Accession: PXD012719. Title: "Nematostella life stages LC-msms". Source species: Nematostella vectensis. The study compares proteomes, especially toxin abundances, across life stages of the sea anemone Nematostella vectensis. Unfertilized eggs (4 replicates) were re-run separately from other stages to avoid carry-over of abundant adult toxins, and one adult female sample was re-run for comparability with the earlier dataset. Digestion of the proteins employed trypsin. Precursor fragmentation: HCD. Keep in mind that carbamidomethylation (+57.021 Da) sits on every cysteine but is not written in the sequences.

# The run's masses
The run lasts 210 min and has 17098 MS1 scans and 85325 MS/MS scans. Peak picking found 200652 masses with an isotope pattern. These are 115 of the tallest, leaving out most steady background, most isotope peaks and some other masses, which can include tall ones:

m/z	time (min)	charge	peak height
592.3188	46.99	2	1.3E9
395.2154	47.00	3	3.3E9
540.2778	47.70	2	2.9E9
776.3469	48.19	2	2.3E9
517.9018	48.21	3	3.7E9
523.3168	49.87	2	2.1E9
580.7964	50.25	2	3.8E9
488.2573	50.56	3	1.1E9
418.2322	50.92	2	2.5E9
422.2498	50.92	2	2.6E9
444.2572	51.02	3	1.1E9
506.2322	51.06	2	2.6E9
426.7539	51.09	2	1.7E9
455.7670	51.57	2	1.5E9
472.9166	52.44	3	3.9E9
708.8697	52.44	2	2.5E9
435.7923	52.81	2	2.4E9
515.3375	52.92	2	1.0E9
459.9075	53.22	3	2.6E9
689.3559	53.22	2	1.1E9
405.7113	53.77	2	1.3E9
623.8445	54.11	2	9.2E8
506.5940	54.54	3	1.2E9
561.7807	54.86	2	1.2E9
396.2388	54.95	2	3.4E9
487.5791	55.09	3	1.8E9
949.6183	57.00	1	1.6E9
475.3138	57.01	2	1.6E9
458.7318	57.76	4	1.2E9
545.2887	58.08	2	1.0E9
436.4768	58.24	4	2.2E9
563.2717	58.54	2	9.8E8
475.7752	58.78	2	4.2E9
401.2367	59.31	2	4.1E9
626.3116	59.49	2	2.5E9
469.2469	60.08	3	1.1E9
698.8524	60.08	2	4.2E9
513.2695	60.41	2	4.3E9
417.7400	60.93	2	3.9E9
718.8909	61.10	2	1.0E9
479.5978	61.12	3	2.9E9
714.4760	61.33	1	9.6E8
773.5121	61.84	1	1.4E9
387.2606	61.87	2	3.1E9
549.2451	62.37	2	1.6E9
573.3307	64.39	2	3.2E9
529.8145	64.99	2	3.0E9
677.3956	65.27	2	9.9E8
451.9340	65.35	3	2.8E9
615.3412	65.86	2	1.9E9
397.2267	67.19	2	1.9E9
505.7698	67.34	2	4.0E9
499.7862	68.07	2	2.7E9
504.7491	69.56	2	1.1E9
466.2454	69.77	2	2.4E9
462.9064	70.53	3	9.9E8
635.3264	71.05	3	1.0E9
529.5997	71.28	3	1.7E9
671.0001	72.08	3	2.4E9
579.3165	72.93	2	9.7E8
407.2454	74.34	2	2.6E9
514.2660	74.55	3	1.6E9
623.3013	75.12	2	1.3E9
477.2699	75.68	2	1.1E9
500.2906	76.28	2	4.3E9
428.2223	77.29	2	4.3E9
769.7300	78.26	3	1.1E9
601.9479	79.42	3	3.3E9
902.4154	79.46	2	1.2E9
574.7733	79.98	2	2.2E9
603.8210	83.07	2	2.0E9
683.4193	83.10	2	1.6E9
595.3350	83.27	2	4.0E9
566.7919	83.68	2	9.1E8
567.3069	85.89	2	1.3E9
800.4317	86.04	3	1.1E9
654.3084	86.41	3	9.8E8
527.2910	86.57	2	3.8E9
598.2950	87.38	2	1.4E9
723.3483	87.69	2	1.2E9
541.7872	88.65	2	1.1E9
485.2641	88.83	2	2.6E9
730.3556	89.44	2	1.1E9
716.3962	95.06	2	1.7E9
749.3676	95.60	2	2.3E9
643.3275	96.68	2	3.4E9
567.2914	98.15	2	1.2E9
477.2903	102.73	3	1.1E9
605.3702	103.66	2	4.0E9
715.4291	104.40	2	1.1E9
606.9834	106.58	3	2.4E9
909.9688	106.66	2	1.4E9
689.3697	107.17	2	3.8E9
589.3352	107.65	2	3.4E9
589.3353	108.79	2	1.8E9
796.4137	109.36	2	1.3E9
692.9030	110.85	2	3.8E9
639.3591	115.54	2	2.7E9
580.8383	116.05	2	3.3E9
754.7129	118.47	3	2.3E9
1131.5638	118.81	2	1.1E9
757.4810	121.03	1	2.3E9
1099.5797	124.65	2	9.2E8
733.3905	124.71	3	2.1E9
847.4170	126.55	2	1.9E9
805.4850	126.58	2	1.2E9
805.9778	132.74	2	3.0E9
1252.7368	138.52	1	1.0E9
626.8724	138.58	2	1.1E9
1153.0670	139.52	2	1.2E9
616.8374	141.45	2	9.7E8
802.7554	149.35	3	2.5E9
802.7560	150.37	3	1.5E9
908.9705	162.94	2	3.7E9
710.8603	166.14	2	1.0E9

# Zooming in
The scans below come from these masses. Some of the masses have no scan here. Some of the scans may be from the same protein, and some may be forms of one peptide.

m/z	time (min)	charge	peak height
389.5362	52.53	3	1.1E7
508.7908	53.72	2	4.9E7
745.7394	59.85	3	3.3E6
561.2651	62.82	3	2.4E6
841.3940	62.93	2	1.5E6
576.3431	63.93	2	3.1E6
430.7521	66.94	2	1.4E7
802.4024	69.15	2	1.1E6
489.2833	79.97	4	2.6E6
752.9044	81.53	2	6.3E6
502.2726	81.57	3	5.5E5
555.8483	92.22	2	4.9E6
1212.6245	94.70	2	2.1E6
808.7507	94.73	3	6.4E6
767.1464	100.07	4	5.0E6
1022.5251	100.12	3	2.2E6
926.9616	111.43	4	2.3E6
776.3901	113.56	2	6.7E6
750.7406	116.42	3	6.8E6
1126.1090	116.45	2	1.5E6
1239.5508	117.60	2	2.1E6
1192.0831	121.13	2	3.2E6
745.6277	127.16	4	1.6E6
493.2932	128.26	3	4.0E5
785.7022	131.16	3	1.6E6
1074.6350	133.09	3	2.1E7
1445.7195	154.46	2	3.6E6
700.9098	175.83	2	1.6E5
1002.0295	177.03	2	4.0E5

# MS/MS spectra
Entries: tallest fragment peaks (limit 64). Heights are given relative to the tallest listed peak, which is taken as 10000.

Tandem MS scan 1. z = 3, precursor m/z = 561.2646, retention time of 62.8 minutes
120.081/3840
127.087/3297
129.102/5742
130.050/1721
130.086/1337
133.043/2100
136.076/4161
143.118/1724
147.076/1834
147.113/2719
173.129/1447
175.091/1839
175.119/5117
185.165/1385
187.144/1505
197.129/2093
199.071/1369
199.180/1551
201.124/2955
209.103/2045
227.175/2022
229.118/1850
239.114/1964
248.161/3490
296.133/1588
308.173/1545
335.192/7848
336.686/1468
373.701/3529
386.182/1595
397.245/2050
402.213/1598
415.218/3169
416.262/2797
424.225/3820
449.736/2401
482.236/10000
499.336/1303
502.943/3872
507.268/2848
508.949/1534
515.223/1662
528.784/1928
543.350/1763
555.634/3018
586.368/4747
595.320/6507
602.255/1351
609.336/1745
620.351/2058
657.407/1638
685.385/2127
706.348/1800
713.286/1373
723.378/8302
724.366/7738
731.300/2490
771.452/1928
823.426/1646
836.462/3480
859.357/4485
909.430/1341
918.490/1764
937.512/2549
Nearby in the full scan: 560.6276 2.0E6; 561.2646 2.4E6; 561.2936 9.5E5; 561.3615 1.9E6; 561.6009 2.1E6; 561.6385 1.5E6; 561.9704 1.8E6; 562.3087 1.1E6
Ranking: {"THFESEQVEIGSYR": 0.99}
Labelled peaks: 120.081: imm(F); 136.076: imm(Y); 175.119: y1; 239.114: b2; 386.182: b3; 482.236: y4; 515.223: b4; 595.320: y5; 602.255: b5; 706.348: y6-H2O; 713.286: b6-H2O; 724.366: y6; 731.300: b6; 823.426: y7; 859.357: b7

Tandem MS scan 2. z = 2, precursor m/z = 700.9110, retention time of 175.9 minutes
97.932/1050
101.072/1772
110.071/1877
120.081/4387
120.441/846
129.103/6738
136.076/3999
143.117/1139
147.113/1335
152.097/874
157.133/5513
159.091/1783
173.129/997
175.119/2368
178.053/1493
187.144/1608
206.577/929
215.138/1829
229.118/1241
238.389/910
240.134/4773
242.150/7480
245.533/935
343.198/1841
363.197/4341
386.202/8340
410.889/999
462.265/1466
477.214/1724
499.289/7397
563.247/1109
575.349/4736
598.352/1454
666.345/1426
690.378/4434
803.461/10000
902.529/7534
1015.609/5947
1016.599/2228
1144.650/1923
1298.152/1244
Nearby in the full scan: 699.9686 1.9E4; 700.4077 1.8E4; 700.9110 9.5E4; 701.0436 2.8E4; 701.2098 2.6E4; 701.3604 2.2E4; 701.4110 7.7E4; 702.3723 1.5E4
Ranking: {"(+43.01)-TLQLVLDLVTSR": 0.90}
Labelled peaks: 101.072: imm(Q); 175.119: y1; 229.118: internal-LD; 240.134: b2-H2O; 242.150: internal-LQ; 363.197: y3; 386.202: b3; 462.265: y4; 499.289: b4; 575.349: y5; 598.352: b5; 690.378: y6; 803.461: y7; 902.529: y8; 1015.609: y9

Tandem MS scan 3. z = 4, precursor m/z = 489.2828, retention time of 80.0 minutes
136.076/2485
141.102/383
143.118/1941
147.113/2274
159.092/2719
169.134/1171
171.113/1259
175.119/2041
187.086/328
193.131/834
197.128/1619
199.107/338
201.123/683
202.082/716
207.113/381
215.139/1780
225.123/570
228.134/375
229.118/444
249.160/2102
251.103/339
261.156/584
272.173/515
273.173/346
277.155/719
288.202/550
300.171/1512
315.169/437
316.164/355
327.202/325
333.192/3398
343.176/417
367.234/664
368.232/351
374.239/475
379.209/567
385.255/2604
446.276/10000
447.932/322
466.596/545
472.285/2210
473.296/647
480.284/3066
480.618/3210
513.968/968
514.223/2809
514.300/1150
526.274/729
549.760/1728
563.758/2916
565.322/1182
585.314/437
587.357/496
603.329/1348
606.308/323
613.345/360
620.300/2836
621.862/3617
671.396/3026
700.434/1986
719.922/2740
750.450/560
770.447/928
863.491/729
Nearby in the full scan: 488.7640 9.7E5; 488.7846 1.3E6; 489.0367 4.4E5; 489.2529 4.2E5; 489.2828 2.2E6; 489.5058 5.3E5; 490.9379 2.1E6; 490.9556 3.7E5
Ranking: {"ELGITPVIIRGEELKER with an M+2 precursor": 0.85, "other": 0.15}
Labelled peaks: 175.119: y1; 215.139: a2; 225.123: b2-H2O; 273.173: y4 2+; 447.932: y11 3+; 480.284: y12 3+; 480.618: y12 3+ isotope; 513.968: y13 3+; 514.300: y13 3+ isotope; 565.322: y9 2+; 613.345: y10-NH3 2+; 621.862: y10 2+; 671.396: y11 2+; 719.922: y12 2+; 770.447: y13 2+

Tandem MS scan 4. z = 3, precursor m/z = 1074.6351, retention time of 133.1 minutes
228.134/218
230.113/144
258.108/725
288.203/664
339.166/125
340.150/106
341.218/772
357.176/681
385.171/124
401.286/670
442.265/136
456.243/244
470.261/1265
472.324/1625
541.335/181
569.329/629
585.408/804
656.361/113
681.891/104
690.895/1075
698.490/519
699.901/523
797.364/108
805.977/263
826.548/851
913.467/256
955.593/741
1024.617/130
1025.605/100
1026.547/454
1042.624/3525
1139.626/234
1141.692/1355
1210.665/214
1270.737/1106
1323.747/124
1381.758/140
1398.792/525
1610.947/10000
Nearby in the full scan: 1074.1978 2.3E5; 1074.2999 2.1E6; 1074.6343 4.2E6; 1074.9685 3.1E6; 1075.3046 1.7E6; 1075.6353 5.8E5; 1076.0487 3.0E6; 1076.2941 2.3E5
Ranking: no peptide assigned

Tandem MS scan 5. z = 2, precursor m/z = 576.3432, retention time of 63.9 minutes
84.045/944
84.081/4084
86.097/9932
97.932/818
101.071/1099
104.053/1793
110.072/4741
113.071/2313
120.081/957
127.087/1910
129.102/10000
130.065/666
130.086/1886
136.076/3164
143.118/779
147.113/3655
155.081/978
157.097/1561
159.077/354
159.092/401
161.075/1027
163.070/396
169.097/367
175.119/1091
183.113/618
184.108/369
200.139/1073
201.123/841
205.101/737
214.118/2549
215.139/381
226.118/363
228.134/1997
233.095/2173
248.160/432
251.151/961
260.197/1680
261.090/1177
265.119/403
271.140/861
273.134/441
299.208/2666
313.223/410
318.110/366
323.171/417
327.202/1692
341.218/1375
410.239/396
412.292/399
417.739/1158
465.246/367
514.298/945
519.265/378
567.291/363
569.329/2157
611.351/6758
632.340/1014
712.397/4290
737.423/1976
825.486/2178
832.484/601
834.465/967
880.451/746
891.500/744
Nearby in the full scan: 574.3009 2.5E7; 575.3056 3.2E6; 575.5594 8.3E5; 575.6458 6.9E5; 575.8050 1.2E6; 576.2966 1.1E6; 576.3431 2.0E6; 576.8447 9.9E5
Ranking: {"VGGLLTPPQAAK": 0.99}
Labelled peaks: 84.045: imm(Q-NH3); 84.081: imm(K-NH3); 86.097: imm(L/I); 101.071: imm(Q); 129.102: a2; 130.086: y1-NH3; 147.113: y1; 157.097: b2; 200.139: y2-H2O; 201.123: y2-NH3; 214.118: b3; 215.139: internal-LT; 226.118: internal-PQ; 228.134: internal-GGL; 271.140: internal-QAA; 299.208: a4; 323.171: internal-PPQ; 327.202: b4; 341.218: internal-GGLL; 465.246: internal-PPQAA; 514.298: y5; 611.351: y6; 712.397: y7; 825.486: y8

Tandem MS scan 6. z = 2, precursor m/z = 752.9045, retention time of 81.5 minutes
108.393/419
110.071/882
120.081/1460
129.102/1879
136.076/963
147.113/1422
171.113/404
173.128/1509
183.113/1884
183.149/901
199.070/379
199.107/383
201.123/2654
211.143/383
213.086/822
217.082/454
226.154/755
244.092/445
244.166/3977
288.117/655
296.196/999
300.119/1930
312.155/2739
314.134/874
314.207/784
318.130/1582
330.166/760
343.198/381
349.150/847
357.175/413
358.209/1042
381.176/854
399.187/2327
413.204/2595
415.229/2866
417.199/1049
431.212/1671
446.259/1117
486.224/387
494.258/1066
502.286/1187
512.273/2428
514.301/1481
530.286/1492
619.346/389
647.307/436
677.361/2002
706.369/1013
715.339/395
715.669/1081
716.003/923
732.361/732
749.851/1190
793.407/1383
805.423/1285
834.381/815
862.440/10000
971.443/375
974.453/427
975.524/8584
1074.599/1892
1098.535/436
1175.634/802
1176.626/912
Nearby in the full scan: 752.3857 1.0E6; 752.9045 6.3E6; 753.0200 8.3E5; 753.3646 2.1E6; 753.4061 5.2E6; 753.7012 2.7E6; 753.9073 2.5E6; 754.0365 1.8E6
Ranking: {"LSETVLGQYVGNPK": 0.99}
Labelled peaks: 129.102: y1-H2O; 136.076: imm(Y); 147.113: y1; 171.113: internal-LG; 173.128: a2; 183.113: b2-H2O; 199.070: internal-SE-H2O; 201.123: b2; 217.082: internal-SE; 226.154: y2-H2O; 244.166: y2; 296.196: internal-TVL-H2O; 300.119: internal-SET-H2O; 312.155: b3-H2O; 314.207: internal-TVL; 318.130: internal-SET; 330.166: b3; 349.150: internal-GQY; 358.209: y3; 413.204: b4-H2O; 415.229: y4; 417.199: internal-SETV; 431.212: b4; 502.286: a5; 512.273: b5-H2O; 514.301: y5; 530.286: b5; 677.361: y6; 805.423: y7; 862.440: y8; 975.524: y9; 1074.599: y10; 1175.634: y11

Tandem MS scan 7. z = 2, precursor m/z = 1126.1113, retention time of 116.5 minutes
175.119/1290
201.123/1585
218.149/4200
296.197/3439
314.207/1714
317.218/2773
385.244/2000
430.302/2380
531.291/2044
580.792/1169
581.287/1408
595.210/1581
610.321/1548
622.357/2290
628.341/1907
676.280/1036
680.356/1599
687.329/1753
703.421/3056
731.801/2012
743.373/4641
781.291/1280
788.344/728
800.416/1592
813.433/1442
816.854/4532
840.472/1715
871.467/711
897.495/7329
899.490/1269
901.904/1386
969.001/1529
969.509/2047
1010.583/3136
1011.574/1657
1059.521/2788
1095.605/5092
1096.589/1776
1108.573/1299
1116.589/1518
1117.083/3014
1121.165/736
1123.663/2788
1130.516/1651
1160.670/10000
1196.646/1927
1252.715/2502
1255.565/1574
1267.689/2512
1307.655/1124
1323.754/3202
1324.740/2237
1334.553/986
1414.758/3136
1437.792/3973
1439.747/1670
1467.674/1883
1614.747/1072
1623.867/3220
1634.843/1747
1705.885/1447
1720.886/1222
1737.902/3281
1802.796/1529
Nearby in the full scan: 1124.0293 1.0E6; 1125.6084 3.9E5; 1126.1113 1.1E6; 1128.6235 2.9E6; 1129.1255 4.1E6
Ranking: {"LSLAQNWNAELLGHCLLVAK with an M+1 precursor": 0.99}
Labelled peaks: 201.123: b2; 218.149: y2; 296.197: b3-H2O; 314.207: b3; 317.218: y3; 385.244: b4; 430.302: y4; 610.321: b6-NH3; 703.421: y6; 813.433: b7; 840.472: y7; 897.495: y8; 969.001: y17 2+; 969.509: y17 2+ isotope; 1010.583: y9; 1116.589: p-H2O 2+; 1117.083: p-NH3 2+; 1123.663: y10; 1252.715: y11; 1323.754: y12; 1437.792: y13; 1623.867: y14; 1720.886: y15-NH3; 1737.902: y15

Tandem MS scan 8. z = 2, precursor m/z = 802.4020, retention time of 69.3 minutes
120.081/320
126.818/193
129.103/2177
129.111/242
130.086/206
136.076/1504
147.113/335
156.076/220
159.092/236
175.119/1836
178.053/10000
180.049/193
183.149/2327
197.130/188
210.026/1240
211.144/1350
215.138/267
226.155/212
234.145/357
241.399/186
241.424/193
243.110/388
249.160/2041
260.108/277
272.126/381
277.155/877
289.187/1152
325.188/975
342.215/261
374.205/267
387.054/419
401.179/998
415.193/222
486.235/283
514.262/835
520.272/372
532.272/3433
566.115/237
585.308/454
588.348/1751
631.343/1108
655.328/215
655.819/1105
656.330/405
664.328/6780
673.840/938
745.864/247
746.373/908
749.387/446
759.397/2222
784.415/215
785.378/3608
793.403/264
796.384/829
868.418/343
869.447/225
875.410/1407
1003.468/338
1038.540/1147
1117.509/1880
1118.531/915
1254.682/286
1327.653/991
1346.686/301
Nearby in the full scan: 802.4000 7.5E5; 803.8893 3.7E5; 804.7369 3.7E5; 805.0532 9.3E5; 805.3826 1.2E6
Ranking: {"LYPLNQEDVPNSSK": 0.99}
Labelled peaks: 129.103: y1-H2O; 130.086: y1-NH3; 136.076: imm(Y); 147.113: y1; 234.145: y2; 249.160: a2; 277.155: b2; 325.188: internal-PLN; 374.205: b3; 514.262: y5-H2O; 532.272: y5; 631.343: y6; 655.328: y12-H2O 2+; 655.819: y12-NH3 2+; 664.328: y12 2+; 745.864: y13 2+; 746.373: y7; 793.403: p-H2O 2+; 875.410: y8; 1003.468: y9; 1117.509: y10; 1327.653: y12

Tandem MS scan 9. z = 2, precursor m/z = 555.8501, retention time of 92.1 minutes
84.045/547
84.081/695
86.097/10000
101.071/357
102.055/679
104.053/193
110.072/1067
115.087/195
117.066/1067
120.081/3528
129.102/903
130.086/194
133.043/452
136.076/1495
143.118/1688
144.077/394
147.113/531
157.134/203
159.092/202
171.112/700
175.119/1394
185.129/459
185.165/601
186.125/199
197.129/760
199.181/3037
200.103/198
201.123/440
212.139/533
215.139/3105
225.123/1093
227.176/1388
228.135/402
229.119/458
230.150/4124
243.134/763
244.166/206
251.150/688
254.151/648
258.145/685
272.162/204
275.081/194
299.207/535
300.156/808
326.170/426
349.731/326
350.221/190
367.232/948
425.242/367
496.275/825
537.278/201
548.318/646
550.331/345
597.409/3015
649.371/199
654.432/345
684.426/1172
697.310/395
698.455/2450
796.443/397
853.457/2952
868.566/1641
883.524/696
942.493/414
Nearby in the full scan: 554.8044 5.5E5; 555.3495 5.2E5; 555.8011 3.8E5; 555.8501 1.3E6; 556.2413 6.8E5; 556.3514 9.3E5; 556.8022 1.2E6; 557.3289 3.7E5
Ranking: {"ELGITPVIIR": 0.98}
Labelled peaks: 84.045: imm(E-H2O); 86.097: imm(L/I); 102.055: a1; 143.118: internal-LG-CO; 171.112: internal-LG; 175.119: y1; 197.129: internal-PV; 199.181: internal-II-CO; 215.139: a2; 225.123: b2-H2O; 227.176: internal-II; 243.134: b2; 272.162: a3; 299.207: y5 2+; 300.156: b3; 349.731: y6 2+; 496.275: b5-H2O; 597.409: y5; 698.455: y6; 868.566: y8

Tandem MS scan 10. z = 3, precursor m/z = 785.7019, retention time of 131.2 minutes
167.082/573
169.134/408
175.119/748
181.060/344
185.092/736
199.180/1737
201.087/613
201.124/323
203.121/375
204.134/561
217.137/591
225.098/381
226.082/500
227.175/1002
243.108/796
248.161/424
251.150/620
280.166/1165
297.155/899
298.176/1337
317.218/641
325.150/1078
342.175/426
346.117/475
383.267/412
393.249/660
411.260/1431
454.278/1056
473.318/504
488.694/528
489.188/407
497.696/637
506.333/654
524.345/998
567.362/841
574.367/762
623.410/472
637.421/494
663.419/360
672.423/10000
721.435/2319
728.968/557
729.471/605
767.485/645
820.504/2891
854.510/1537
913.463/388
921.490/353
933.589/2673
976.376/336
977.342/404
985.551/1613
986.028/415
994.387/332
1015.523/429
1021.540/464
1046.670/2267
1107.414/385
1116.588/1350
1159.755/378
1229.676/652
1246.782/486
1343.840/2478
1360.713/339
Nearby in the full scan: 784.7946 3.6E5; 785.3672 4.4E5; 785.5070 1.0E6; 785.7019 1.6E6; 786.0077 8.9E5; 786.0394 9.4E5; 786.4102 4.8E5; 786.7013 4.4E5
Ranking: {"QNVFCANCMLMMSSILHLGK with an M+1 precursor": 0.99}
Labelled peaks: 204.134: y2; 225.098: b2-H2O; 226.082: b2-NH3; 243.108: b2; 317.218: y3; 325.150: b3-NH3; 342.175: b3; 346.117: internal-CAN; 454.278: y4; 567.362: y5; 663.419: y6-NH3; 767.485: y7; 854.510: y8; 976.376: b8-H2O; 985.551: y9; 994.387: b8; 1107.414: b9-H2O; 1116.588: y10; 1229.676: y11; 1360.713: y12

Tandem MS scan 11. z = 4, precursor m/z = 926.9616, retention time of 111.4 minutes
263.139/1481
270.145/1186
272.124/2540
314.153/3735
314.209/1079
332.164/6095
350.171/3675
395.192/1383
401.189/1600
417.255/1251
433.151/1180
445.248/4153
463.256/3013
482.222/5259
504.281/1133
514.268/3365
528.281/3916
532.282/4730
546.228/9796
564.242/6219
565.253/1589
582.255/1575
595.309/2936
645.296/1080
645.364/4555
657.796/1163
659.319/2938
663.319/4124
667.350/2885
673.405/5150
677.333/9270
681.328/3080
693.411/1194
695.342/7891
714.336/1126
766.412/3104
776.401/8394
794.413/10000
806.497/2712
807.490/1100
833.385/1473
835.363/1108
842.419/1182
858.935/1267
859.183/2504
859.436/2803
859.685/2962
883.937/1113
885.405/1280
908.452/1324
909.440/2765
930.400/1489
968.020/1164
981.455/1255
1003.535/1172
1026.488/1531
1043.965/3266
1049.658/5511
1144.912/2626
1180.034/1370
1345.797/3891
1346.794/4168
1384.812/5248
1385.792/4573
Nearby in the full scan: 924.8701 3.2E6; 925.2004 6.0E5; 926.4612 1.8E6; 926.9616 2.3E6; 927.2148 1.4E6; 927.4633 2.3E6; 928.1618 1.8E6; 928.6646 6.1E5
Ranking: {"GDVPATFIHEDDKCIAMDDIN(+0.98)PQAPVHFLVIPK with an M+1 precursor": 0.40, "GDVPATFIHEDDKCIAMDDINPQAPVHFLVIPK with an M+2 precursor": 0.20, "other": 0.40}
Either deamidation, or the instrument picked a heavier isotope.
Labelled peaks (best match): 272.124: b3; 673.405: y12 2+; 858.935: y30 4+; 859.183: y30 4+ isotope; 859.436: y30 4+ 2nd isotope; 859.685: y30 4+ 3rd isotope; 885.405: b16 2+; 968.020: y17 2+; 1003.535: y18 2+; 1049.658: y9; 1144.912: y30 3+; 1180.034: b21 2+; 1345.797: y12; 1346.794: y12 isotope

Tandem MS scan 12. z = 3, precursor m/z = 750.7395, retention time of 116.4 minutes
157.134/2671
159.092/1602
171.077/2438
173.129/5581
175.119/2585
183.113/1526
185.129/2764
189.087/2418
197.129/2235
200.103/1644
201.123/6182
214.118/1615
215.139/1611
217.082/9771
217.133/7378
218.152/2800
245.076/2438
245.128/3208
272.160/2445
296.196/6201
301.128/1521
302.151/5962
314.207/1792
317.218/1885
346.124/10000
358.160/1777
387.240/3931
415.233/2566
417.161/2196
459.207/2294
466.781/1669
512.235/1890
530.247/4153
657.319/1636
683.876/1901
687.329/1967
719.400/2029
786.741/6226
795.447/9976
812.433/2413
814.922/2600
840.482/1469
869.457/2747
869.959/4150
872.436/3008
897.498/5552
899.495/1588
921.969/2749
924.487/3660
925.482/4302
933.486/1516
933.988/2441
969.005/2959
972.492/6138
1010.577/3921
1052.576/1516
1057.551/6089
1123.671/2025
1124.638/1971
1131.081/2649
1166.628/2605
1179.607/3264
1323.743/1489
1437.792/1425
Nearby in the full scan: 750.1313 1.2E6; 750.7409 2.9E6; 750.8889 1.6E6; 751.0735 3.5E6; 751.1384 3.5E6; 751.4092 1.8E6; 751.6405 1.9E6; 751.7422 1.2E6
Ranking: {"LSLAQNWNAELLGHCLLVAK": 0.99}
Labelled peaks: 159.092: imm(W); 173.129: a2; 183.113: b2-H2O; 201.123: b2; 218.152: y2; 272.160: internal-SLA; 296.196: b3-H2O; 314.207: b3; 317.218: y3; 719.400: y13 2+; 812.433: y14 2+; 840.482: y7; 869.457: y15 2+; 869.959: y15 2+ isotope; 897.498: y8; 924.487: y16-H2O 2+; 933.486: y16 2+; 933.988: y16 2+ isotope; 969.005: y17 2+; 1010.577: y9; 1123.671: y10; 1323.743: y12; 1437.792: y13

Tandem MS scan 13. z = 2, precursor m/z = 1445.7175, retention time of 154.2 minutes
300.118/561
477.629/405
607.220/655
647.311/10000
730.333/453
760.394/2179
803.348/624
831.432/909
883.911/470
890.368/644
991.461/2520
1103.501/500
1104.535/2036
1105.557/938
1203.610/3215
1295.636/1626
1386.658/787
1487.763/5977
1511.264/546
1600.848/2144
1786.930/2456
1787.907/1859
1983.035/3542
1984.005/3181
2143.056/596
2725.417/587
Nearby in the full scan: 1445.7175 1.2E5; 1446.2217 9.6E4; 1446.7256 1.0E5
Ranking: {"SLTPSDFCPVWLGQVVLCALPSNSSR": 0.90}
Labelled peaks: 300.118: internal-PSD; 607.220: internal-PSDFC; 647.311: y6; 730.333: b7-H2O; 760.394: y7; 831.432: y8; 890.368: b8-H2O; 991.461: y9; 1203.610: y11; 1487.763: y14; 1600.848: y15; 1786.930: y16; 1983.035: y18

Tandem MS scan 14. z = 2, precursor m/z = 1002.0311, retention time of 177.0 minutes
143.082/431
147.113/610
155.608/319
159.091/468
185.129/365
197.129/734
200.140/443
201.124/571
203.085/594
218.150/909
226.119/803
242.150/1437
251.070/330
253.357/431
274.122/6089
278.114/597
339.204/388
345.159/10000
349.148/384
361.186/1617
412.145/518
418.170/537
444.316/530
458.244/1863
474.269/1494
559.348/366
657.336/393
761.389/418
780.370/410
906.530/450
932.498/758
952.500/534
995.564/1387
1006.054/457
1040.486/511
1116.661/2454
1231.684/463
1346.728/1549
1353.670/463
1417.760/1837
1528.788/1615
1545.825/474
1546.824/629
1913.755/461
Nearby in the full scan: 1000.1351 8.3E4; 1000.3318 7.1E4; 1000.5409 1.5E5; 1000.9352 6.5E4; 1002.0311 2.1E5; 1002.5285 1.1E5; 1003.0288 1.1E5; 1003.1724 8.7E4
Ranking: {"(+43.01)-VMAIQADDPISFLDLLAK": 0.80, "other": 0.20}
Labelled peaks: 143.082: b1; 147.113: y1; 185.129: internal-AI; 200.140: y2-H2O; 201.124: y2-NH3; 203.085: internal-MA; 218.150: y2; 242.150: internal-IQ; 274.122: b2; 345.159: b3; 444.316: y4; 458.244: b4; 559.348: y5; 657.336: b6; 906.530: y8; 1116.661: y10; 1231.684: y11; 1346.728: y12; 1417.760: y13; 1528.788: y14-NH3; 1545.825: y14; 1546.824: y14 isotope

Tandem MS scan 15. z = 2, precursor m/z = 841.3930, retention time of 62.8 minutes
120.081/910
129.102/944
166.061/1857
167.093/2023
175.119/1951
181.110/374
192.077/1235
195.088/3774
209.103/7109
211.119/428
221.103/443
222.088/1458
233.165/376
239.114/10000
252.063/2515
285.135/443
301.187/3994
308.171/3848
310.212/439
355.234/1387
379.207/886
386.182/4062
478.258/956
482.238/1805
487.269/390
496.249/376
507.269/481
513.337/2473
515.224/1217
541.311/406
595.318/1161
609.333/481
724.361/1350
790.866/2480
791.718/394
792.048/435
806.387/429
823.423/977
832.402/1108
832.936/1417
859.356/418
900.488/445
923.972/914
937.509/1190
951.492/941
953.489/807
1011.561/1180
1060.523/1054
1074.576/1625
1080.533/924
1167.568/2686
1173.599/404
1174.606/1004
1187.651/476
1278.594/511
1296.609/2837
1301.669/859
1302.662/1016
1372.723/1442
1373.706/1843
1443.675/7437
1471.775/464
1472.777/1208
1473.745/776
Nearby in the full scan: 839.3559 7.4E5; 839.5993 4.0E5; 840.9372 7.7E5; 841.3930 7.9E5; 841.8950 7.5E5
The same neutral mass as scan 1, at another charge and at about the same time. Shared peaks include that scan's b3, b4, b7, y1, y4, y5, y6 and y7.
Ranking: {"THFESEQVEIGSYR": 0.99}
Labelled peaks: 120.081: imm(F); 175.119: y1; 211.119: a2; 221.103: b2-H2O; 239.114: b2; 285.135: internal-HF; 386.182: b3; 482.238: y4; 515.224: b4; 595.318: y5; 724.361: y6; 790.866: y13 2+; 823.423: y7; 859.356: b7; 951.492: y8; 1080.533: y9; 1167.568: y10; 1278.594: y11-H2O; 1296.609: y11; 1443.675: y12

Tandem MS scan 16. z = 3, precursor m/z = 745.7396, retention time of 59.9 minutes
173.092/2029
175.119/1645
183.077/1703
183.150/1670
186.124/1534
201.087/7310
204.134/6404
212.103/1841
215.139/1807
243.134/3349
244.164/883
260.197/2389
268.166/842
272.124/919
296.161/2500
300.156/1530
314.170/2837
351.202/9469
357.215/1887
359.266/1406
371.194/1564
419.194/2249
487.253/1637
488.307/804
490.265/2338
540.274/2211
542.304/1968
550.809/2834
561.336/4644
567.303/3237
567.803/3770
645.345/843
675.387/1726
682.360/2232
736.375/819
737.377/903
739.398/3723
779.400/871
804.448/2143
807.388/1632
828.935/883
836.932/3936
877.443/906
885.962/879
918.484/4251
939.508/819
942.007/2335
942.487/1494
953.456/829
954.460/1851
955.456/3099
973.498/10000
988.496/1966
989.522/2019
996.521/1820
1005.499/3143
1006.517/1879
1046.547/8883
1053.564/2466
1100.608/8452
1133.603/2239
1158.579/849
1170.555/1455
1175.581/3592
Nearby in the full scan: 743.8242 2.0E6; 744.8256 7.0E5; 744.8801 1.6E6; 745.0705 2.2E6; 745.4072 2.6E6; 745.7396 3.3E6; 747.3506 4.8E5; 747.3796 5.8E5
Ranking: no reliable match

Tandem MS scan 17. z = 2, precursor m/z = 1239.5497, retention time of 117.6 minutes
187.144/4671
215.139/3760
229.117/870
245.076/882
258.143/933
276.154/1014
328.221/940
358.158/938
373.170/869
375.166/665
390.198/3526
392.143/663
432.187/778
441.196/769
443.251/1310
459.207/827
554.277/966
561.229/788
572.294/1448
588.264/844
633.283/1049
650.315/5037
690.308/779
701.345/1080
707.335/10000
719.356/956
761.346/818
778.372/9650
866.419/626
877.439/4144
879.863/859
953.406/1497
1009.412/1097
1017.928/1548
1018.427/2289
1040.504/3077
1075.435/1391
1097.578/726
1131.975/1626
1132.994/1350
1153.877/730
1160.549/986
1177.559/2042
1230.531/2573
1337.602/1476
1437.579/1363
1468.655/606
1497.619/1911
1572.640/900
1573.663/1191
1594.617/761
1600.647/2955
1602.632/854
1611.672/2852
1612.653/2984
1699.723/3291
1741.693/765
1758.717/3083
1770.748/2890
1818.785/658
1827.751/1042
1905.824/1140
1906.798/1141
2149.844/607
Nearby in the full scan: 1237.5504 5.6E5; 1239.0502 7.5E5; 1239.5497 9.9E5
Ranking: {"TLLDEFFNCCHYVAGPYNEK with an M+1 precursor": 0.99}
Labelled peaks: 187.144: a2; 215.139: b2; 229.117: internal-LD; 245.076: internal-DE; 258.143: y2-H2O; 276.154: y2; 328.221: b3; 358.158: internal-LDE; 373.170: y3-NH3; 375.166: internal-PYN; 390.198: y3; 392.143: internal-DEF; 432.187: internal-GPYN; 443.251: b4; 554.277: b5-H2O; 572.294: b5; 633.283: y5-NH3; 650.315: y5; 690.308: y6-NH3; 701.345: b6-H2O; 707.335: y6; 719.356: b6; 761.346: y7-NH3; 778.372: y7; 866.419: b7; 877.439: y8; 879.863: y14 2+; 953.406: y15 2+; 1009.412: y16-NH3 2+; 1017.928: y16 2+; 1018.427: y16 2+ isotope; 1040.504: y9; 1075.435: y17 2+; 1131.975: y18 2+; 1160.549: y10-NH3; 1177.559: y10; 1230.531: p-NH3 2+; 1337.602: y11; 1437.579: b11; 1497.619: y12; 1594.617: y13-NH3; 1600.647: b12; 1611.672: y13; 1699.723: b13; 1741.693: y14-NH3; 1758.717: y14; 1770.748: b14; 1827.751: b15; 1905.824: y15; 1906.798: b16-H2O; 2149.844: y17

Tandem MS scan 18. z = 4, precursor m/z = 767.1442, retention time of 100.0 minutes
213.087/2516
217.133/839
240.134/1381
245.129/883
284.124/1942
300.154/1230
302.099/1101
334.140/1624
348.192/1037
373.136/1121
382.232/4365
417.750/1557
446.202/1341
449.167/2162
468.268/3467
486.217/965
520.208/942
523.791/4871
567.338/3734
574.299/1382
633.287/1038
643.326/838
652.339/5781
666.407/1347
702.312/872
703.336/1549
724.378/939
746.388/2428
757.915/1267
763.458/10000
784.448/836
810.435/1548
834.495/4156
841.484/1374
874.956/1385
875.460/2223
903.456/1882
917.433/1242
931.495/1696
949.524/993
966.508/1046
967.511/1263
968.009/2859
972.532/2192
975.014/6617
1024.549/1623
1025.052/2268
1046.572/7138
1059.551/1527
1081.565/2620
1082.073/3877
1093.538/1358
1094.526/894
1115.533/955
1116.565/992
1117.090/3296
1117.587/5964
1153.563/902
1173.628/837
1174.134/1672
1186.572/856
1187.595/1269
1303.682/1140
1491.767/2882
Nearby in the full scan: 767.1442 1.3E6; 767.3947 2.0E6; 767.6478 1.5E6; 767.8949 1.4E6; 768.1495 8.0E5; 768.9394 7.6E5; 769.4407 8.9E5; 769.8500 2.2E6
Ranking: {"SIFGEDALANVSIEKPYGQPDAPVVGHVR": 0.99}
Labelled peaks: 213.087: internal-PD; 284.124: internal-PDA; 300.154: internal-DAL; 302.099: internal-GED; 334.140: internal-FGE; 348.192: b3; 373.136: internal-GEDA; 382.232: y7 2+; 417.750: y8 2+; 446.202: internal-PYGQ; 449.167: internal-FGED; 468.268: y4; 523.791: y10 2+; 567.338: y5; 666.407: y6; 702.312: b7-H2O; 746.388: y14 2+; 763.458: y7; 810.435: y15 2+; 834.495: y8; 874.956: y16 2+; 875.460: y16 2+ isotope; 931.495: y17 2+; 949.524: y9; 966.508: y18-NH3 2+; 975.014: y18 2+; 1024.549: y19 2+; 1025.052: y19 2+ isotope; 1046.572: y10; 1081.565: y20 2+; 1082.073: y20 2+ isotope; 1117.090: y21 2+; 1117.587: y21 2+ isotope; 1173.628: y22 2+; 1174.134: y22 2+ isotope; 1186.572: b12-H2O; 1491.767: y14

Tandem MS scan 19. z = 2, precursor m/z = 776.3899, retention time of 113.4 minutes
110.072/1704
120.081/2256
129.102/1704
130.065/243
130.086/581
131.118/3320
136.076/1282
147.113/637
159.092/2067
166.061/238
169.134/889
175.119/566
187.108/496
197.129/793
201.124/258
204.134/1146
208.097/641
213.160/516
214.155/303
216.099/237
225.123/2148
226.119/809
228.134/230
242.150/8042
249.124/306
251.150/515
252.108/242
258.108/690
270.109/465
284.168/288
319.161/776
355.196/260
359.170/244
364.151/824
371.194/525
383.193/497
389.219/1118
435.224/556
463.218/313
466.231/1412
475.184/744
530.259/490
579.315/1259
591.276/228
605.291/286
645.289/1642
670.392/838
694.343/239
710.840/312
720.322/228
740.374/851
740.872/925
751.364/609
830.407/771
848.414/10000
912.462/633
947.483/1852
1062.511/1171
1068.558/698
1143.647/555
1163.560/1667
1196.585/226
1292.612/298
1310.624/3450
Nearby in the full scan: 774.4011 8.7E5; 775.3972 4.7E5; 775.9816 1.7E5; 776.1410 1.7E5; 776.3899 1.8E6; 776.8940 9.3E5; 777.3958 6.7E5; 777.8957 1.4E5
Ranking: {"IQFTDVPGDIFDGK": 0.99}
Labelled peaks: 120.081: imm(F); 129.102: y1-H2O; 130.086: y1-NH3; 147.113: y1; 169.134: internal-VP-CO; 187.108: y2-NH3; 197.129: internal-VP; 204.134: y2; 214.155: a2; 225.123: b2-NH3; 242.150: b2; 249.124: internal-FT; 270.109: internal-PGD; 319.161: y3; 364.151: internal-FTD; 383.193: internal-PGDI; 389.219: b3; 463.218: internal-FTDV; 466.231: y4; 530.259: internal-PGDIF; 579.315: y5; 605.291: b5; 645.289: internal-PGDIFD; 694.343: y6; 710.840: y13-H2O 2+; 751.364: y7; 830.407: y8-H2O; 848.414: y8; 947.483: y9; 1062.511: y10; 1163.560: y11; 1292.612: y12-H2O; 1310.624: y12

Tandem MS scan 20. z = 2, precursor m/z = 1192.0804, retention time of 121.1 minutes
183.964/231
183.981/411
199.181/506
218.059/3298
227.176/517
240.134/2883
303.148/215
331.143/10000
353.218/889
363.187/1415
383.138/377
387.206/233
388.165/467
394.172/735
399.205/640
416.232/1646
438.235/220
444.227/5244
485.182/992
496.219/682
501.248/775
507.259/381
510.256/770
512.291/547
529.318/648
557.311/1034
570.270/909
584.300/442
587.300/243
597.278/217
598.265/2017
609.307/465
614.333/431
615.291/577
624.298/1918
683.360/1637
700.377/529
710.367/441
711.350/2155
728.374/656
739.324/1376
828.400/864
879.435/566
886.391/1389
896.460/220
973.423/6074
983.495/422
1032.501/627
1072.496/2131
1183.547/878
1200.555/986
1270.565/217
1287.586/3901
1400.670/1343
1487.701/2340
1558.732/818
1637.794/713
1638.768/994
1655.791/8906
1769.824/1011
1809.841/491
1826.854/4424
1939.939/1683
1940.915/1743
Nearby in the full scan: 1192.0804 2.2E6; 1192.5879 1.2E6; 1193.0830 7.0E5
Ranking: {"GCLIIGNPASLSQVSFDNFSEK": 0.99}
Labelled peaks: 199.181: internal-LI-CO; 218.059: b2; 227.176: internal-LI; 303.148: a3; 331.143: b3; 363.187: y3; 387.206: internal-CLI; 416.232: a4; 444.227: b4; 510.256: y4; 529.318: a5; 557.311: b5; 584.300: internal-PASLSQ; 614.333: b6; 624.298: y5; 700.377: a7; 710.367: b7-H2O; 711.350: b7-NH3; 728.374: b7; 739.324: y6; 828.400: y15 2+; 879.435: b9-NH3; 886.391: y7; 896.460: b9; 973.423: y8; 983.495: b10; 1072.496: y9; 1200.555: y10; 1270.565: y11-NH3; 1287.586: y11; 1400.670: y12; 1487.701: y13; 1558.732: y14; 1637.794: y15-H2O; 1638.768: y15-NH3; 1655.791: y15; 1769.824: y16; 1809.841: y17-NH3; 1826.854: y17; 1939.939: y18

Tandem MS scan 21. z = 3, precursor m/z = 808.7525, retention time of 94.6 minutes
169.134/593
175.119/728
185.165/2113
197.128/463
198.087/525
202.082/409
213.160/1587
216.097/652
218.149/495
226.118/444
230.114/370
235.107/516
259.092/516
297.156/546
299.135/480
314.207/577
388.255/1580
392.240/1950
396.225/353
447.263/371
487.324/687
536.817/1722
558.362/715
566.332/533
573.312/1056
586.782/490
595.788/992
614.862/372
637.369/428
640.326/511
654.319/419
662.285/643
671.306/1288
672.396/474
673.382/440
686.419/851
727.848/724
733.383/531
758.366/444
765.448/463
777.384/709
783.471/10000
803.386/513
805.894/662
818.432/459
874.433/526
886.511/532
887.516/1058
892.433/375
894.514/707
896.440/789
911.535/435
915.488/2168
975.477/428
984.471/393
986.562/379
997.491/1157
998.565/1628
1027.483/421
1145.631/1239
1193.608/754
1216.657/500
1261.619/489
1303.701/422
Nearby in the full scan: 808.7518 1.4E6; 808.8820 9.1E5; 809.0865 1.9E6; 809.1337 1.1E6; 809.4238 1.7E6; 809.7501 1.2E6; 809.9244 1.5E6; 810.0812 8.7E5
Ranking: {"LVTADGTYATQSAFSQPGAAVGLAK": 0.99}
Labelled peaks: 185.165: a2; 198.087: internal-QS-H2O; 213.160: b2; 216.097: internal-QS; 218.149: y2; 226.118: internal-QP; 230.114: internal-TQ; 235.107: internal-YA; 297.156: internal-PGAA; 314.207: b3; 388.255: y4; 392.240: y9 2+; 396.225: internal-PGAAV; 487.324: y5; 558.362: y6; 640.326: b7-H2O; 686.419: y8; 783.471: y9; 803.386: b8-H2O; 874.433: b9-H2O; 892.433: b9; 911.535: y10; 975.477: b10-H2O; 998.565: y11; 1145.631: y12; 1216.657: y13; 1303.701: y14

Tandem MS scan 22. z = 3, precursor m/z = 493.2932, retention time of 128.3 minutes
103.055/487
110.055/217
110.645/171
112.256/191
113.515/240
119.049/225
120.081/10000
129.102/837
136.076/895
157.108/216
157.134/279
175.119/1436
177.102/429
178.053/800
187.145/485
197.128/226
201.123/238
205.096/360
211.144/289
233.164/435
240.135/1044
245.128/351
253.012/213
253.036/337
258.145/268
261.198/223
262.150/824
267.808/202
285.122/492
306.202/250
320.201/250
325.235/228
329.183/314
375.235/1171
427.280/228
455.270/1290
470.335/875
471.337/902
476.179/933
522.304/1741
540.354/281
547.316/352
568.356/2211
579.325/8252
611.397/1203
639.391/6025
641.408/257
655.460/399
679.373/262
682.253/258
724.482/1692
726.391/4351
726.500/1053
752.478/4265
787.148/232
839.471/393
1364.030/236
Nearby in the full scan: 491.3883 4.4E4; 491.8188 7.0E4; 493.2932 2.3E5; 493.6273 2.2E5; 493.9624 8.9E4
Ranking: {"RQGILALFGFLSR": 0.99}
Labelled peaks: 120.081: imm(F); 157.108: y1-H2O; 175.119: y1; 177.102: internal-FG-CO; 201.123: internal-LS; 205.096: internal-FG; 245.128: y2-NH3; 262.150: y2; 320.201: b6 2+; 375.235: y3; 427.280: a4; 455.270: b4; 522.304: y4; 568.356: b5; 579.325: y5; 611.397: a6; 639.391: b6; 724.482: a7; 726.391: y6; 752.478: b7; 839.471: y7

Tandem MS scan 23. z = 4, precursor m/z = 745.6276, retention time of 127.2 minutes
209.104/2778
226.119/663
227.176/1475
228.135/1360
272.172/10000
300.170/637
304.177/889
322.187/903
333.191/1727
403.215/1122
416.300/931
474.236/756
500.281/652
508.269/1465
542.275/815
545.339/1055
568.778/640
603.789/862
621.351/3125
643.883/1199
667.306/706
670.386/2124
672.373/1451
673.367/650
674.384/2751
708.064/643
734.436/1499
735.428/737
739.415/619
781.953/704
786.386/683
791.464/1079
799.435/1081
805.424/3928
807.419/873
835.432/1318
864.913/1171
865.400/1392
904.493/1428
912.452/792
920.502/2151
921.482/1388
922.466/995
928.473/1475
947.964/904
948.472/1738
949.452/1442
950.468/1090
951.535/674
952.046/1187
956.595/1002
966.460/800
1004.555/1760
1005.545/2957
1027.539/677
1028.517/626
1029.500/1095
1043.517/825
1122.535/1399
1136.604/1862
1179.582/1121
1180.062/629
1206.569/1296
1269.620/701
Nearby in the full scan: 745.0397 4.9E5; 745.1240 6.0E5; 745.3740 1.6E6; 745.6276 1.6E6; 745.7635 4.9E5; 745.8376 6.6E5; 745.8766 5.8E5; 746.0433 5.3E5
Ranking: {"HALWILGEYADSKEDIMTVMEEIRK with an M+2 precursor": 0.99}
Labelled peaks: 209.104: b2; 227.176: internal-IL; 300.170: internal-LW; 304.177: b3-H2O; 322.187: b3; 403.215: y6 2+; 416.300: y3; 508.269: b4; 545.339: y4; 621.351: b5; 674.384: y5; 734.436: b6; 786.386: y20 3+; 791.464: b7; 805.424: y6; 864.913: b15 2+; 904.493: y7; 912.452: y15 2+; 920.502: b8; 947.964: y16 2+; 948.472: y16 2+ isotope; 1005.545: y8; 1029.500: y17 2+; 1122.535: y19 2+; 1136.604: b10-H2O; 1269.620: b11

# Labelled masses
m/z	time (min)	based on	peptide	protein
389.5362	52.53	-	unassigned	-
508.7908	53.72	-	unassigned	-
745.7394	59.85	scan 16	unassigned	-
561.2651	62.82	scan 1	THFESEQVEIGSYR	Coatomer subunit beta (A7SMS0)
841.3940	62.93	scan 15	THFESEQVEIGSYR	Coatomer subunit beta (A7SMS0)
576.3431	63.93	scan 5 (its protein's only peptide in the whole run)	VGGLLTPPQAAK	Calcium load-activated calcium channel (A7RN03) (rests on one peptide)
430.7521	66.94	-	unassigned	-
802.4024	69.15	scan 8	LYPLNQEDVPNSSK	Translation initiation factor eIF2B subunit alpha (A7SMK4)
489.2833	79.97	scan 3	ELGITPVIIRGEELKER with an M+2 precursor	Uncharacterized protein (A7S3X4)
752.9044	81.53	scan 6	LSETVLGQYVGNPK	Glucose-6-phosphate 1-dehydrogenase (A7SRK6)
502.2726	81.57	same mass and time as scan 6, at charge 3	LSETVLGQYVGNPK	Glucose-6-phosphate 1-dehydrogenase (A7SRK6)
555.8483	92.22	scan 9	ELGITPVIIR	Uncharacterized protein (A7S3X4)
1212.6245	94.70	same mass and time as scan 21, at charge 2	LVTADGTYATQSAFSQPGAAVGLAK	Coatomer subunit beta (A7SMS0)
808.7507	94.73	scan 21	LVTADGTYATQSAFSQPGAAVGLAK	Coatomer subunit beta (A7SMS0)
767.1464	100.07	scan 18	SIFGEDALANVSIEKPYGQPDAPVVGHVR	Coatomer subunit beta (A7SMS0)
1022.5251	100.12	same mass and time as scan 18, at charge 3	SIFGEDALANVSIEKPYGQPDAPVVGHVR	Coatomer subunit beta (A7SMS0)
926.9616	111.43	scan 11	GDVPATFIHEDDKCIAMDDIN(+0.98)PQAPVHFLVIPK with an M+1 precursor (only a guess)	HIT domain-containing protein (A7RSL2), if the peptide is right
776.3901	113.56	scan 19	IQFTDVPGDIFDGK	Glucose-6-phosphate 1-dehydrogenase (A7SRK6)
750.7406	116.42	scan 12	LSLAQNWNAELLGHCLLVAK	HIT domain-containing protein (A7RSL2)
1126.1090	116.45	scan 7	LSLAQNWNAELLGHCLLVAK with an M+1 precursor	HIT domain-containing protein (A7RSL2)
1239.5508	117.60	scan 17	TLLDEFFNCCHYVAGPYNEK with an M+1 precursor	Glucose-6-phosphate 1-dehydrogenase (A7SRK6)
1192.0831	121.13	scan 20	GCLIIGNPASLSQVSFDNFSEK	Uncharacterized protein (A7S3X4)
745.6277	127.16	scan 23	HALWILGEYADSKEDIMTVMEEIRK with an M+2 precursor	Coatomer subunit beta (A7SMS0)
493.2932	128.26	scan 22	RQGILALFGFLSR	Protein TEX261 (A7RGW6)
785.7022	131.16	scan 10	QNVFCANCMLMMSSILHLGK with an M+1 precursor	Coatomer subunit beta (A7SMS0)
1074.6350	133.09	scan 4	unassigned	-
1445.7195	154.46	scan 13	SLTPSDFCPVWLGQVVLCALPSNSSR	Uncharacterized protein (A7S3X4)
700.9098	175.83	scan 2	(+43.01)-TLQLVLDLVTSR	Coatomer subunit beta (A7SMS0)
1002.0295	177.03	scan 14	(+43.01)-VMAIQADDPISFLDLLAK (uncertain)	Coatomer subunit beta (A7SMS0), if the peptide is right

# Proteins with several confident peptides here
- Scans 1, 2, 10, 15, 18, 21 and 23: 6 peptides of Coatomer subunit beta (NEMVEDRAFT_v1g124098, A7SMS0). These scans cover residues 341-352, 368-381, 458-482, 518-542, 587-606 and 905-933 of its 961 residues. Scan 14 may belong here too.
- Scans 3, 9, 13 and 20: 4 peptides of Uncharacterized protein (NEMVEDRAFT_v1g103525, A7S3X4). These scans cover residues 21-42, 58-83 and 201-217 of its 271 residues.
- Scans 6, 17 and 19: 3 peptides of Glucose-6-phosphate 1-dehydrogenase (NEMVEDRAFT_v1g246951, A7SRK6). These scans cover residues 29-48, 233-246 and 304-317 of its 452 residues.